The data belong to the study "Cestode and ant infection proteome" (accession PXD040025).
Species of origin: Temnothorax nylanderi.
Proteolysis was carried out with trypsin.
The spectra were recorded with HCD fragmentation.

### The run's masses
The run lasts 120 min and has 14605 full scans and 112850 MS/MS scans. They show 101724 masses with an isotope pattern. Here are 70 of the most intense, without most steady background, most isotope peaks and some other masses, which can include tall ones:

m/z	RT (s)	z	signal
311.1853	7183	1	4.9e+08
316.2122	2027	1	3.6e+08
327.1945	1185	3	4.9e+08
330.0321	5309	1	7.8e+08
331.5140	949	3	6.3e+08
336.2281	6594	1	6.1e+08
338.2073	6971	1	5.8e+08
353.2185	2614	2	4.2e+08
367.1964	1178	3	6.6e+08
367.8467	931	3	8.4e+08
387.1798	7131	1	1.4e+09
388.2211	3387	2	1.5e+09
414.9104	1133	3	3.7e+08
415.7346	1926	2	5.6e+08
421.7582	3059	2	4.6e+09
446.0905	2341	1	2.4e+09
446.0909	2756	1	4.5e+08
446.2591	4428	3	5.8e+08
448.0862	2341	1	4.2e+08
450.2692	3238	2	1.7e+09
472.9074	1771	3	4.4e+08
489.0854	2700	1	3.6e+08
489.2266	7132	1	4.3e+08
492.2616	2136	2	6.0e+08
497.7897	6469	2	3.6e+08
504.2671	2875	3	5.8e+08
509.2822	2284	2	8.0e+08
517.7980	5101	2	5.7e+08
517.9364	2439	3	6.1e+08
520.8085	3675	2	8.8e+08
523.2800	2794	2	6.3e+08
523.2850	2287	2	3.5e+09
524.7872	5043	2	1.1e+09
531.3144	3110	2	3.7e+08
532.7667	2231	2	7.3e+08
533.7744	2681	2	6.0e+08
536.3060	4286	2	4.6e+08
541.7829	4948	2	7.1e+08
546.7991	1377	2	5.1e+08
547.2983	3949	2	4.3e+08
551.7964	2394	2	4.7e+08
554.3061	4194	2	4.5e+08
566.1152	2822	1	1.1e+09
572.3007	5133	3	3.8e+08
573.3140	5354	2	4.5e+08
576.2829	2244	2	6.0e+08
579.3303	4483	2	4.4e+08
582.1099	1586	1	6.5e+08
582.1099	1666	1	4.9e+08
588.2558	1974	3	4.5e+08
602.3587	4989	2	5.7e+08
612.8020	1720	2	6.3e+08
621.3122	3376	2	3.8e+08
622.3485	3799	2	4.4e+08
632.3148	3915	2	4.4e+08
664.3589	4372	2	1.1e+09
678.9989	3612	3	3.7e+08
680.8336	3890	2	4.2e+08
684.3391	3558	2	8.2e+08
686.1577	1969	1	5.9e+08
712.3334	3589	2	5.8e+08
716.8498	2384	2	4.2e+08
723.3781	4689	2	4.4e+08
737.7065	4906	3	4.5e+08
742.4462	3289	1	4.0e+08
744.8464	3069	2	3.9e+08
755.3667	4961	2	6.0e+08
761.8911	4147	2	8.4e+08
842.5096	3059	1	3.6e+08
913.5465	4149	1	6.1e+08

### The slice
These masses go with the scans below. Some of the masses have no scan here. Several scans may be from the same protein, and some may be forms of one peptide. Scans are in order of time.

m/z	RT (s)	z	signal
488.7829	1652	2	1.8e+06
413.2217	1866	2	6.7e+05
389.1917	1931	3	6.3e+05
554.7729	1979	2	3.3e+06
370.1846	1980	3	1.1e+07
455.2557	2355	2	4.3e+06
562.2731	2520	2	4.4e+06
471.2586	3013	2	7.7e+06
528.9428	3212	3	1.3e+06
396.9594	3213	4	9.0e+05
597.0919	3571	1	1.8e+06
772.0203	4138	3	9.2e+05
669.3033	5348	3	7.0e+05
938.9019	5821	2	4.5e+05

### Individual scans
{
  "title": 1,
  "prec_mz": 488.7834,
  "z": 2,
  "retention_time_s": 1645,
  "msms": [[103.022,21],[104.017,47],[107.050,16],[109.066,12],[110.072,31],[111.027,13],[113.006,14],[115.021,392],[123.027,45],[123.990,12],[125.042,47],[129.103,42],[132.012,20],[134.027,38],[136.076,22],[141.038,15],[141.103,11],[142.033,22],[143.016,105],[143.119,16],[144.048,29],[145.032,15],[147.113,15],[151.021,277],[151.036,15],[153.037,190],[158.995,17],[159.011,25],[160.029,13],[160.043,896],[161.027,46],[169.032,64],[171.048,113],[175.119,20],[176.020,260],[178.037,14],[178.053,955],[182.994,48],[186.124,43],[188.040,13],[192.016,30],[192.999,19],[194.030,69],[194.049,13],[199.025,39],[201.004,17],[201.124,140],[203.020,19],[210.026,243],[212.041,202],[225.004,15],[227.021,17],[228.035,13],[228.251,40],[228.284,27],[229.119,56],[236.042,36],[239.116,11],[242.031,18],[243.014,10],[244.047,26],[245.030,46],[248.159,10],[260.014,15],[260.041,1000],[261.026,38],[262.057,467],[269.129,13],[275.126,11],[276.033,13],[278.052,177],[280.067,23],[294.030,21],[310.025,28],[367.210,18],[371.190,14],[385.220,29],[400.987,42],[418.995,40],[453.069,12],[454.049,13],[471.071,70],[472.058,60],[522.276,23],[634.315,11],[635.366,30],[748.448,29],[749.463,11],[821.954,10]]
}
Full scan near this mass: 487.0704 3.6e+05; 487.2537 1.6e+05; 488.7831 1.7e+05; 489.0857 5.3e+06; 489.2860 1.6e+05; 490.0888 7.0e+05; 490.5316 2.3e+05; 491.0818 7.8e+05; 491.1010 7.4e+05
Annotation: y1 at 147.11, y2 at 248.16, y3 at 385.22, y4 at 522.28, y5 at 635.37, y6 at 748.45, b2 at 229.12, y1-H2O at 129.10, y3-H2O at 367.21, a2 at 201.12, imm(H) at 110.07
Peptide matches:
1. DILLHHTK, probability 75%

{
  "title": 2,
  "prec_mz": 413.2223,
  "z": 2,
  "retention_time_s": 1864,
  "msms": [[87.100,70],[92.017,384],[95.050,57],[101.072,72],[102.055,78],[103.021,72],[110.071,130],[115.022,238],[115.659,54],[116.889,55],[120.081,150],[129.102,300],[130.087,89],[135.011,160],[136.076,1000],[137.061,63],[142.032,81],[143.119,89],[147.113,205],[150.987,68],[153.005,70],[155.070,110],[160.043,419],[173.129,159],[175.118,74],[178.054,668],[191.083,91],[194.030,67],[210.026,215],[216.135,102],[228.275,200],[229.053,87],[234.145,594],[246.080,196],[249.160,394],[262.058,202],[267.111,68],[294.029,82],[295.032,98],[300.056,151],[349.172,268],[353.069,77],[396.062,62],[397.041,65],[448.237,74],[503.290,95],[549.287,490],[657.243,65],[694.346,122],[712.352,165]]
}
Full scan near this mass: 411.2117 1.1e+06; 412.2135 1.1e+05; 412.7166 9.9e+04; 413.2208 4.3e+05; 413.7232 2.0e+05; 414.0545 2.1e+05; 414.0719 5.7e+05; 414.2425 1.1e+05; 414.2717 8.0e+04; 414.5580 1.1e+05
Annotation: y1 at 147.11, y2 at 234.15, y3 at 349.17, y4 at 448.24, y5 at 549.29, y6 at 712.35, y1-H2O at 129.10, y1-NH3 at 130.09, y2-H2O at 216.14, y6-H2O at 694.35, a2 at 249.16, imm(Y) at 136.08
Peptide matches:
1. LYTVDSK, probability 98%

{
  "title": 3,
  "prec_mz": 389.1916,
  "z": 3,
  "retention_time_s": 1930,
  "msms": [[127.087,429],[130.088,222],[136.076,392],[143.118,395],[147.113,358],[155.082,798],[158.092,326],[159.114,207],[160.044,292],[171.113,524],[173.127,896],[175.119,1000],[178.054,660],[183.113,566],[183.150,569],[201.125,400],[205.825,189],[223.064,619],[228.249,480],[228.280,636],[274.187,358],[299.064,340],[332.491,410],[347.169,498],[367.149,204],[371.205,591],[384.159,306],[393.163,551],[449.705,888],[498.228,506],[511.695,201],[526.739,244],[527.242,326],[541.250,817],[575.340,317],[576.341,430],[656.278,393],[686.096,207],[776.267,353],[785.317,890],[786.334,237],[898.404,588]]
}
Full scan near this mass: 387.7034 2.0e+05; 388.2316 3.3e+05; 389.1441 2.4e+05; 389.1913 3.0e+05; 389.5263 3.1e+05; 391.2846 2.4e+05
Annotation: y1 at 175.12, y3 at 347.17, y4 at 541.25, y5 at 656.28, y6 at 785.32, y6++ at 393.16, y7 at 898.40, y7++ at 449.71, y8++ at 498.23, y8+++ at 332.49, y9++ at 526.74, b2 at 171.11, y1-NH3 at 158.09, y6-H2O++ at 384.16, a2 at 143.12, int GP-CO at 127.09, int GP at 155.08
Peptide matches:
1. LGPLEDH(cam)GDR, probability 75%

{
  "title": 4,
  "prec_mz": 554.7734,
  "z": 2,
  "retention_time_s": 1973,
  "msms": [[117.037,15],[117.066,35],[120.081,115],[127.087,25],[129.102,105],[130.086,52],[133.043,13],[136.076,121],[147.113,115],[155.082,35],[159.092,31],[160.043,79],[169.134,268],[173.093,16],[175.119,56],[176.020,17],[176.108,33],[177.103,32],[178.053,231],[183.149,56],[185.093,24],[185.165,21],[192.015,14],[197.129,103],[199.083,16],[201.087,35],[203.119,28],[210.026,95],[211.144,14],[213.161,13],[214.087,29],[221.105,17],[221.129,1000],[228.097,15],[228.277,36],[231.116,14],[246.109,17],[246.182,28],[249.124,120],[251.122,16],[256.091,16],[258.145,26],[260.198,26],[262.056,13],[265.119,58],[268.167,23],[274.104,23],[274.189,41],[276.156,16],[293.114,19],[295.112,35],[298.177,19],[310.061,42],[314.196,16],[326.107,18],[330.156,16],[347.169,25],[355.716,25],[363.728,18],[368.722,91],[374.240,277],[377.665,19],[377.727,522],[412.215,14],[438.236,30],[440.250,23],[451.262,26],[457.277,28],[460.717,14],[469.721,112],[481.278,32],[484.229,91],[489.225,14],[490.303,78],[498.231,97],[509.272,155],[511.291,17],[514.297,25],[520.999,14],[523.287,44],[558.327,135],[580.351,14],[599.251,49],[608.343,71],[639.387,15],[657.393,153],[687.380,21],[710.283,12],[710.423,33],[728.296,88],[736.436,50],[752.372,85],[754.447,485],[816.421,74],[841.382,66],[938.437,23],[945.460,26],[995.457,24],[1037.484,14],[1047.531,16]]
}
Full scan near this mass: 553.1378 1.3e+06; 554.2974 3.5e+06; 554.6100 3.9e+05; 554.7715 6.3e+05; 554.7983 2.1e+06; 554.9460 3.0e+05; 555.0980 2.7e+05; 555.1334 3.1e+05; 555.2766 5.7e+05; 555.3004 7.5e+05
Annotation: y1 at 175.12, y3 at 347.17, y4 at 484.23, y5 at 599.25, y6 at 728.30, y7 at 841.38, y8 at 938.44, y8++ at 469.72, y9 at 995.46, y9++ at 498.23, b3 at 268.17, y6-H2O at 710.28, y8-H2O++ at 460.72, y9-H2O++ at 489.23
Peptide matches:
1. LGPLEDHGDR, probability 90%

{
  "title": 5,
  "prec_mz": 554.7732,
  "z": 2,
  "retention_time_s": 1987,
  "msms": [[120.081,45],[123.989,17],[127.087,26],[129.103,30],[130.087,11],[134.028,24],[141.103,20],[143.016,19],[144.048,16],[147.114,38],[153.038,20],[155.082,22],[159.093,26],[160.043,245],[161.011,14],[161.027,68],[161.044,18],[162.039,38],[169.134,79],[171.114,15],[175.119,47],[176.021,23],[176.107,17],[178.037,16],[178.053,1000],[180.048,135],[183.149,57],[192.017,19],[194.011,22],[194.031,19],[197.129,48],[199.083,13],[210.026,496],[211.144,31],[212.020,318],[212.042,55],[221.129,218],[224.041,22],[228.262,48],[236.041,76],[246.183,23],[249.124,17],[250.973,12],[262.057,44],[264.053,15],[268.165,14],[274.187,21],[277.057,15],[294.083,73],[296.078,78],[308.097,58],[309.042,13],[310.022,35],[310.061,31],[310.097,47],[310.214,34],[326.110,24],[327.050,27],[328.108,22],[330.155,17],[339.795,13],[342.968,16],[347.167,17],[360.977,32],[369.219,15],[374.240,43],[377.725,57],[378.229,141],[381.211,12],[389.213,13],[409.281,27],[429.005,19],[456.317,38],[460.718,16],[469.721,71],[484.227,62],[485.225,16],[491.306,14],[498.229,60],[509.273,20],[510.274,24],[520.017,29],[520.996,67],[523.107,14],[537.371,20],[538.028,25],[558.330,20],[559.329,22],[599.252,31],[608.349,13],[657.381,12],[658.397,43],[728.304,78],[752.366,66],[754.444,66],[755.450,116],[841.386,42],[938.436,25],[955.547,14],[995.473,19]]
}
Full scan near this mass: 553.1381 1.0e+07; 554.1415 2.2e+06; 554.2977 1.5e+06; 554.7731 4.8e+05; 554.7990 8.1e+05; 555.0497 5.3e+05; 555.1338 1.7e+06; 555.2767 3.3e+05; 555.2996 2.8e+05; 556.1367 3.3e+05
The same precursor as scan 4 and at about the same time. The peaks in common include that scan's y4, y5, y6, y7, y8, y8++, y9 and y9++.
Annotation: y1 at 175.12, y3 at 347.17, y4 at 484.23, y5 at 599.25, y6 at 728.30, y7 at 841.39, y8 at 938.44, y8++ at 469.72, y9 at 995.47, y9++ at 498.23, b2 at 171.11, b3 at 268.17, y8-H2O++ at 460.72
Peptide matches:
1. LGPLEDHGDR, probability 90%

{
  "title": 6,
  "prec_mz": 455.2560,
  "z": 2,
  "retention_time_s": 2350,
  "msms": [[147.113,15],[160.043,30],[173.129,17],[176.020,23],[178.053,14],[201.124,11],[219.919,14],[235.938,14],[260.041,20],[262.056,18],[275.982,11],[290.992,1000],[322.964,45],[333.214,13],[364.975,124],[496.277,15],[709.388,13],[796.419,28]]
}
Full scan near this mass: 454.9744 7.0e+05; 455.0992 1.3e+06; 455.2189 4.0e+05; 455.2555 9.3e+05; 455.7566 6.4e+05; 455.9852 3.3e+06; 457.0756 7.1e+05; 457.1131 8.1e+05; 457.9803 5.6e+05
Annotation: y1 at 147.11, y3 at 333.21, y4 at 496.28, y6 at 709.39, y7 at 796.42, b2 at 201.12, a2 at 173.13
Peptide matches:
1. LSNVYSVK, probability 90%

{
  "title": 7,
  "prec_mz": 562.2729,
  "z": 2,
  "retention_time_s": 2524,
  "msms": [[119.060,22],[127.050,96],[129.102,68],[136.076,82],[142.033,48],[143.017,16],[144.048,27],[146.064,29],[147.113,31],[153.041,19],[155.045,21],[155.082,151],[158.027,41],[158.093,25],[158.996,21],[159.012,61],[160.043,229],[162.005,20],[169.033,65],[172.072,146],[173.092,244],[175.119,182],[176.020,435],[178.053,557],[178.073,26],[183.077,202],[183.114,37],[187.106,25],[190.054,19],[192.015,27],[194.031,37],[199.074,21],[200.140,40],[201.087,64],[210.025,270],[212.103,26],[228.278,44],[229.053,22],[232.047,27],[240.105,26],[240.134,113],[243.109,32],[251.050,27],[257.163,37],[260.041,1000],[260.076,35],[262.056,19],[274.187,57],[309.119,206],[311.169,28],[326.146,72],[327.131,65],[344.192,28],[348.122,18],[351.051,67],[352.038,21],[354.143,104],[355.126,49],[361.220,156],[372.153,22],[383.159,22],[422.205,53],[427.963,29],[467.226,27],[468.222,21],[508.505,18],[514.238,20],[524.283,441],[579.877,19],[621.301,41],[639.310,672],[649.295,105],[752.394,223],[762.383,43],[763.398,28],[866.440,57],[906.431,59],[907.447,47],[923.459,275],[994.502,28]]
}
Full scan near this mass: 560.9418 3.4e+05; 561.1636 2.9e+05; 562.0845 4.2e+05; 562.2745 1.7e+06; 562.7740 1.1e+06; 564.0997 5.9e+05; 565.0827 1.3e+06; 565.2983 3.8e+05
Annotation: y1 at 175.12, y2 at 274.19, y3 at 361.22, y4 at 524.28, y5 at 639.31, y6 at 752.39, y7 at 866.44, y8 at 923.46, y9 at 994.50, b2 at 201.09, b4 at 372.15, y1-NH3 at 158.09, y2-NH3 at 257.16, y3-NH3 at 344.19, y5-H2O at 621.30, y8-NH3 at 906.43, b2-H2O at 183.08, b4-H2O at 354.14, b4-NH3 at 355.13, b5-H2O at 467.23, a2 at 173.09, int AGN at 243.11, imm(Y) at 136.08
Peptide matches:
1. EAGNIDYSVR, probability 99%

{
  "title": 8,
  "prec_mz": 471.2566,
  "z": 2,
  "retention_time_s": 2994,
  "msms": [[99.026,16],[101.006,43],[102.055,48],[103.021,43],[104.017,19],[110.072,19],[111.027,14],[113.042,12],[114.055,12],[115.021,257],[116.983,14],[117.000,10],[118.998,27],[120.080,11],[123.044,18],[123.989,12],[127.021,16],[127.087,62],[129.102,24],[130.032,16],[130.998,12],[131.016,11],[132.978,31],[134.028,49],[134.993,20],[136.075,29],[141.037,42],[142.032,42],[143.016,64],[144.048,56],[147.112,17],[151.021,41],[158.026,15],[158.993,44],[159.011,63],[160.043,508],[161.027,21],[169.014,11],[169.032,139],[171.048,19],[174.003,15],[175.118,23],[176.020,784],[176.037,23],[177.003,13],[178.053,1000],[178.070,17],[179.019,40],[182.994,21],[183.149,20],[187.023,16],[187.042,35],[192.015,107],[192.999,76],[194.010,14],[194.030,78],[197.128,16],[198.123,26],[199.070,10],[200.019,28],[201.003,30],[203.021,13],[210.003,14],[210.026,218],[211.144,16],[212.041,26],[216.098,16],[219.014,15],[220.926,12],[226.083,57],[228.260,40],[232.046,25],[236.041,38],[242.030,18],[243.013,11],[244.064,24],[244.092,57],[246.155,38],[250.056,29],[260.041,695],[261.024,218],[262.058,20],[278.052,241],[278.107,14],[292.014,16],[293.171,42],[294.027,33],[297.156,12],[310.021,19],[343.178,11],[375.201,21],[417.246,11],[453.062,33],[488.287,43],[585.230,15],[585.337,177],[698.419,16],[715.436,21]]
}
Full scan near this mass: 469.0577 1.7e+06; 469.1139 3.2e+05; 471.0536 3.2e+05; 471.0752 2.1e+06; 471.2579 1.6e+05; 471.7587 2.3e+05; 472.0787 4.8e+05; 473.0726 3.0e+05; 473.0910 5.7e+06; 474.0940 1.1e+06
Annotation: y1 at 175.12, y2 at 246.16, y3 at 375.20, y4 at 488.29, y5 at 585.34, y5++ at 293.17, y6 at 698.42, b2 at 244.09, b2-H2O at 226.08, a1 at 102.06, a2 at 216.10
Peptide matches:
1. ENLPLEAR, probability 90%

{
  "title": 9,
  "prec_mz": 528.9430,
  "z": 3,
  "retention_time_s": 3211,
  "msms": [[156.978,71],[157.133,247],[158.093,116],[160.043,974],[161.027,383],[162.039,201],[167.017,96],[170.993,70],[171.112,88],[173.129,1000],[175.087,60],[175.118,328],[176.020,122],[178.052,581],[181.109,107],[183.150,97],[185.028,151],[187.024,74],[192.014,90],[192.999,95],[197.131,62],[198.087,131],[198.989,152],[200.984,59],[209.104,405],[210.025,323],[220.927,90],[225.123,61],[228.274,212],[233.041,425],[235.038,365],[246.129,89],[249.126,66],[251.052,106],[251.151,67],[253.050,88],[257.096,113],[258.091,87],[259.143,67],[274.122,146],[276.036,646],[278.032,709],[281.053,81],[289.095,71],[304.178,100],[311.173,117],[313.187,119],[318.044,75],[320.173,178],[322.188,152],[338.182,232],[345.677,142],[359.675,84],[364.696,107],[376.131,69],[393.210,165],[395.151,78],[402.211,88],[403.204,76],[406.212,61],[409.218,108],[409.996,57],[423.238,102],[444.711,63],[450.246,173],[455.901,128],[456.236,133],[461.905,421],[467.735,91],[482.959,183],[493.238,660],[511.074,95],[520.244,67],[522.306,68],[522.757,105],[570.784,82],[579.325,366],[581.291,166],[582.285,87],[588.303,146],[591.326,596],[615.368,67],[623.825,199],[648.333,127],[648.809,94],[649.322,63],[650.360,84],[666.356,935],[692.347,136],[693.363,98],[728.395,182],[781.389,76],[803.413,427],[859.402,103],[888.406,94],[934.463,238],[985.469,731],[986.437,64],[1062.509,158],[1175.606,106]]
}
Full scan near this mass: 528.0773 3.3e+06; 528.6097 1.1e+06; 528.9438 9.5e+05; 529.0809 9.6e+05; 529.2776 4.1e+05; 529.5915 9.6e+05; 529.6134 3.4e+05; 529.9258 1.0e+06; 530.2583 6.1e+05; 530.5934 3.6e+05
Annotation: y1 at 175.12, y3 at 423.24, y5 at 579.33, y6 at 666.36, y7 at 803.41, y7++ at 402.21, y8 at 934.46, y8++ at 467.74, y10 at 1175.61, y10++ at 588.30, y11++ at 623.83, y12++ at 692.35, y12+++ at 461.91, b3 at 338.18, b4 at 409.22, b5 at 522.31, b6 at 650.36, b7 at 781.39, b10 at 1062.51, b11++ at 581.29, y1-NH3 at 158.09, y2-NH3 at 259.14, y3-NH3 at 406.21, y6-NH3 at 649.32, y7-H2O++ at 393.21, b3-H2O at 320.17, b10-H2O++ at 522.76, a2 at 173.13, int ALQ at 313.19, int IHA at 322.19, int HALQ at 450.25
Peptide matches:
1. SIHALQMHSGVFTR via the M+1 peak, probability 99%

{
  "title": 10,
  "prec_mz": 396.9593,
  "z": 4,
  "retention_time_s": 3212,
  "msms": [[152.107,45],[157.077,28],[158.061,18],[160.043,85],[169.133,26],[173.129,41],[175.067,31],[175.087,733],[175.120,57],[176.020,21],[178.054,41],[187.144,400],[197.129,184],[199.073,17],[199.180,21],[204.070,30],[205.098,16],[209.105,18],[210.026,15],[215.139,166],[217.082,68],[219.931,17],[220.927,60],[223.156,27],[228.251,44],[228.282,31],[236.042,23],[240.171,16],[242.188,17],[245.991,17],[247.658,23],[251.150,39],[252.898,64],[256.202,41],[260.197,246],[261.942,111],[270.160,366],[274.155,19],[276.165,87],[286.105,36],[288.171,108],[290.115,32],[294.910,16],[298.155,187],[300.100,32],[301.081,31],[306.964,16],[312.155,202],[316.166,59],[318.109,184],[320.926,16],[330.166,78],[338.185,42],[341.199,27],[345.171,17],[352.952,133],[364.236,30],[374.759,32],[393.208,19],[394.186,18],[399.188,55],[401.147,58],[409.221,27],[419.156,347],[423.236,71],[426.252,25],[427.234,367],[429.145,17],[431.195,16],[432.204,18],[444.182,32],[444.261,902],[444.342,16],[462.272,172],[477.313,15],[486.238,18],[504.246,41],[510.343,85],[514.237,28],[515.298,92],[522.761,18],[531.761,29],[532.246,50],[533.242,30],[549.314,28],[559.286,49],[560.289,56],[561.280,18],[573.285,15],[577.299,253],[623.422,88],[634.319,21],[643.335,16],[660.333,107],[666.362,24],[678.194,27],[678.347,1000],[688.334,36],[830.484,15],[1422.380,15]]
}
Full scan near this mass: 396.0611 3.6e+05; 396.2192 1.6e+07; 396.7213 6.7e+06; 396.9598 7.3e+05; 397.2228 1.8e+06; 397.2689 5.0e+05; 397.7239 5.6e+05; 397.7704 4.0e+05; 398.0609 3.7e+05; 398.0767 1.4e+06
Annotation: y1 at 175.12, y2 at 276.17, y3 at 423.24, y6 at 666.36, y8+++ at 312.16, b3 at 338.19, b4 at 409.22, b10++ at 531.76, y7-H2O++ at 393.21, b10-H2O++ at 522.76, a2 at 173.13
Peptide matches:
1. SIHALQMHSGVFTR via the M+1 peak, probability 60%

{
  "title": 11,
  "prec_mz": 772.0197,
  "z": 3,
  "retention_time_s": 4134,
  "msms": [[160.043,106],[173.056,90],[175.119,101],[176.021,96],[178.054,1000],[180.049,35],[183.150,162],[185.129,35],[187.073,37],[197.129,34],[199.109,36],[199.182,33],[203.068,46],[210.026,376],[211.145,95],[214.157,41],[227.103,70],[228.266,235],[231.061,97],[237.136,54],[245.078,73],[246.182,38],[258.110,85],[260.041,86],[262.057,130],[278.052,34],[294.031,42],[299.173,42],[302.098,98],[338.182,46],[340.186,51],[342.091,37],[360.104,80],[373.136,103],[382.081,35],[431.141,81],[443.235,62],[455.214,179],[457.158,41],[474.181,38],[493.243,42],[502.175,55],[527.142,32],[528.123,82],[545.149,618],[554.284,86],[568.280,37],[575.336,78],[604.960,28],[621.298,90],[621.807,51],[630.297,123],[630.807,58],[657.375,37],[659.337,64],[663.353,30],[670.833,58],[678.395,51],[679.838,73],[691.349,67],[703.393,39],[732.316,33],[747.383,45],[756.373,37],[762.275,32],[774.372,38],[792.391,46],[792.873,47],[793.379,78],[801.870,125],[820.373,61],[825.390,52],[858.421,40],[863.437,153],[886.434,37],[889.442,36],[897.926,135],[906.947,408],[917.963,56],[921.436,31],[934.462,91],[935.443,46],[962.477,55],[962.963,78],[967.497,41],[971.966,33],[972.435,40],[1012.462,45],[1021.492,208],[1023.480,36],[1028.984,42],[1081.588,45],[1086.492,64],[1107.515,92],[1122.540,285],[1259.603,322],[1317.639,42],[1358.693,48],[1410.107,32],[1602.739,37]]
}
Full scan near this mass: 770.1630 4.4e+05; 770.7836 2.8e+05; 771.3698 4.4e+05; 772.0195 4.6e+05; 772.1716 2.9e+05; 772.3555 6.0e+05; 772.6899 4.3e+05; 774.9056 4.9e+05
Annotation: y1 at 175.12, y5 at 575.34, y6 at 703.39, y7 at 863.44, y8 at 934.46, y9 at 1021.49, y10 at 1122.54, y11 at 1259.60, y11++ at 630.30, y12++ at 679.84, y14 at 1602.74, y14++ at 801.87, y15++ at 858.42, y16++ at 906.95, y18++ at 1028.98, y19++ at 1086.49, b3 at 258.11, b4 at 373.14, b5 at 502.18, y11-H2O++ at 621.30, y12-H2O++ at 670.83, y14-H2O++ at 792.87, y16-H2O++ at 897.93, y17-NH3++ at 962.96, a5 at 474.18, int ADD at 302.10, int VHT at 338.18, int EPI at 340.19, int DDE-H2O at 342.09, int DDE at 360.10, int ADDE at 431.14, int DEPI at 455.21, int DDEP at 457.16, int PIEDV at 554.28, y14-H2O++ M+1 at 793.38
Peptide matches:
1. AADDEPIEDVHTSAC(cam)QGMVLR, probability 99%

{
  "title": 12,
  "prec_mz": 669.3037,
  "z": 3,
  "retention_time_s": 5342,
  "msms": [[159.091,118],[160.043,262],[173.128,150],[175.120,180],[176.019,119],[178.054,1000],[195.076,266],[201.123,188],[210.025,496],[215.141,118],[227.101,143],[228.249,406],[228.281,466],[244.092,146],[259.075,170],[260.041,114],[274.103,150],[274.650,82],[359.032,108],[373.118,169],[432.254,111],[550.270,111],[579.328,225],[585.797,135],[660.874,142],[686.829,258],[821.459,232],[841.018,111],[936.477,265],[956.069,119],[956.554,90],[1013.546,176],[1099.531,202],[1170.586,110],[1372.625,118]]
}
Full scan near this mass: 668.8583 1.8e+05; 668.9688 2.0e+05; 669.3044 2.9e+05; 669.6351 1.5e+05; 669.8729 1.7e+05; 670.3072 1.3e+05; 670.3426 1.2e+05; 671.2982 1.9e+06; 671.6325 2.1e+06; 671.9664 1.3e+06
Annotation: y3 at 432.25, y4 at 579.33, y6 at 821.46, y7 at 936.48, y8 at 1099.53, y8++ at 550.27, y9 at 1170.59, y9++ at 585.80, y11 at 1372.63, y11++ at 686.83, b2-H2O at 259.08, b3-H2O at 373.12, int SDA at 274.10
Peptide matches:
1. EM(ox)NEISDAYDELFERK via the M+1 peak, probability 90%

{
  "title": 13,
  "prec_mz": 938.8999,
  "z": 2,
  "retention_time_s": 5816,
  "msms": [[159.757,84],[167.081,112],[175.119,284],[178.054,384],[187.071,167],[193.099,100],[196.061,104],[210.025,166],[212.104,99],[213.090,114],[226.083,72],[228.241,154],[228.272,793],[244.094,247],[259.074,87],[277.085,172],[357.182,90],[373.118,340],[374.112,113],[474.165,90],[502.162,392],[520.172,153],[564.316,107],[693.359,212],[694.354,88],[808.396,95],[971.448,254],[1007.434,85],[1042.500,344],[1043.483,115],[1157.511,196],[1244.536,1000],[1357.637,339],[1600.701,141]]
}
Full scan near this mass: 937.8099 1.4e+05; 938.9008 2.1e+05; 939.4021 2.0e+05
Annotation: y1 at 175.12, y4 at 564.32, y5 at 693.36, y6 at 808.40, y7 at 971.45, y8 at 1042.50, y9 at 1157.51, y10 at 1244.54, y11 at 1357.64, y13 at 1600.70, b2 at 277.09, b4 at 520.17, b2-H2O at 259.07, b3-H2O at 373.12, b4-H2O at 502.16, int DA at 187.07, int NE-H2O at 226.08, int NE at 244.09
Peptide matches:
1. EM(ox)NEISDAYDELFER, probability 99%

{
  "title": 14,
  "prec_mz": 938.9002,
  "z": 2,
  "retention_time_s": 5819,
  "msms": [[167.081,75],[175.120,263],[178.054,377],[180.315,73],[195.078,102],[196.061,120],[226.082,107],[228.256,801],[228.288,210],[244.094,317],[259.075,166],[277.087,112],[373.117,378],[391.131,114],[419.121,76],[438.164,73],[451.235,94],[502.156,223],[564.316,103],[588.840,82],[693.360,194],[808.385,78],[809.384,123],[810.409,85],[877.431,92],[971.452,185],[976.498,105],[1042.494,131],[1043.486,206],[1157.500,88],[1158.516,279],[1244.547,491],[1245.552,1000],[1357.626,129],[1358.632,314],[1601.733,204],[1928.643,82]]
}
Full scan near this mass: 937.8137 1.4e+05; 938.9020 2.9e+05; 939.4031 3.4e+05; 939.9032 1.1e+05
The same precursor as scan 13 and at about the same time. Recurring here: scan 13's y1, y4, y5, y6, y7, y8, y10 and y11.
Annotation: y1 at 175.12, y3 at 451.24, y4 at 564.32, y5 at 693.36, y6 at 808.39, y7 at 971.45, y8 at 1042.49, y10 at 1244.55, y11 at 1357.63, b2 at 277.09, b3 at 391.13, b2-H2O at 259.08, b3-H2O at 373.12, b4-H2O at 502.16
Peptide matches:
1. EM(ox)NEISDAYDELFER, probability 99%

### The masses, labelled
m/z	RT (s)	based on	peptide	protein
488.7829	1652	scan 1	DILLHHTK (uncertain)	phytanoyl-CoA dioxygenase (A0A6J1R5D2), if the peptide is right
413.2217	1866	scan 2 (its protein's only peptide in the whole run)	LYTVDSK	Sphingomyelin phosphodiesterase (A0A6J1QE93) (rests on one peptide)
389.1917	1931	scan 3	LGPLEDH(cam)GDR (uncertain)	phytanoyl-CoA dioxygenase (A0A6J1R5D2), if the peptide is right
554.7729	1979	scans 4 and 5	LGPLEDHGDR	phytanoyl-CoA dioxygenase (A0A6J1R5D2)
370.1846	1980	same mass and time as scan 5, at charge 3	LGPLEDHGDR	phytanoyl-CoA dioxygenase (A0A6J1R5D2)
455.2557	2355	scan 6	LSNVYSVK	phytanoyl-CoA dioxygenase (A0A6J1R5D2)
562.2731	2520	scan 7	EAGNIDYSVR	phytanoyl-CoA dioxygenase (A0A6J1R5D2)
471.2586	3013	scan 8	ENLPLEAR	phytanoyl-CoA dioxygenase (A0A6J1R5D2)
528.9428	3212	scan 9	SIHALQMHSGVFTR via the M+1 peak	phytanoyl-CoA dioxygenase (A0A6J1R5D2)
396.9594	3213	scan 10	SIHALQMHSGVFTR via the M+1 peak (uncertain)	phytanoyl-CoA dioxygenase (A0A6J1R5D2), if the peptide is right
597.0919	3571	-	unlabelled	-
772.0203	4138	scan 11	AADDEPIEDVHTSAC(cam)QGMVLR	phytanoyl-CoA dioxygenase (A0A6J1R5D2)
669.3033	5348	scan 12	EM(ox)NEISDAYDELFERK via the M+1 peak	phytanoyl-CoA dioxygenase (A0A6J1R5D2)
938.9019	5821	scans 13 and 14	EM(ox)NEISDAYDELFER	phytanoyl-CoA dioxygenase (A0A6J1R5D2)

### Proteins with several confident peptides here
- Scans 4, 5, 6, 7, 8, 9, 11, 12, 13 and 14: 8 peptides of phytanoyl-CoA dioxygenase (LOC112466139, A0A6J1R5D2, Temnothorax curvispinosus). These scans cover residues 23-46, 49-56, 65-88, 168-177 and 239-259 of its 275 residues. Scans 1, 3 and 10 may belong here too.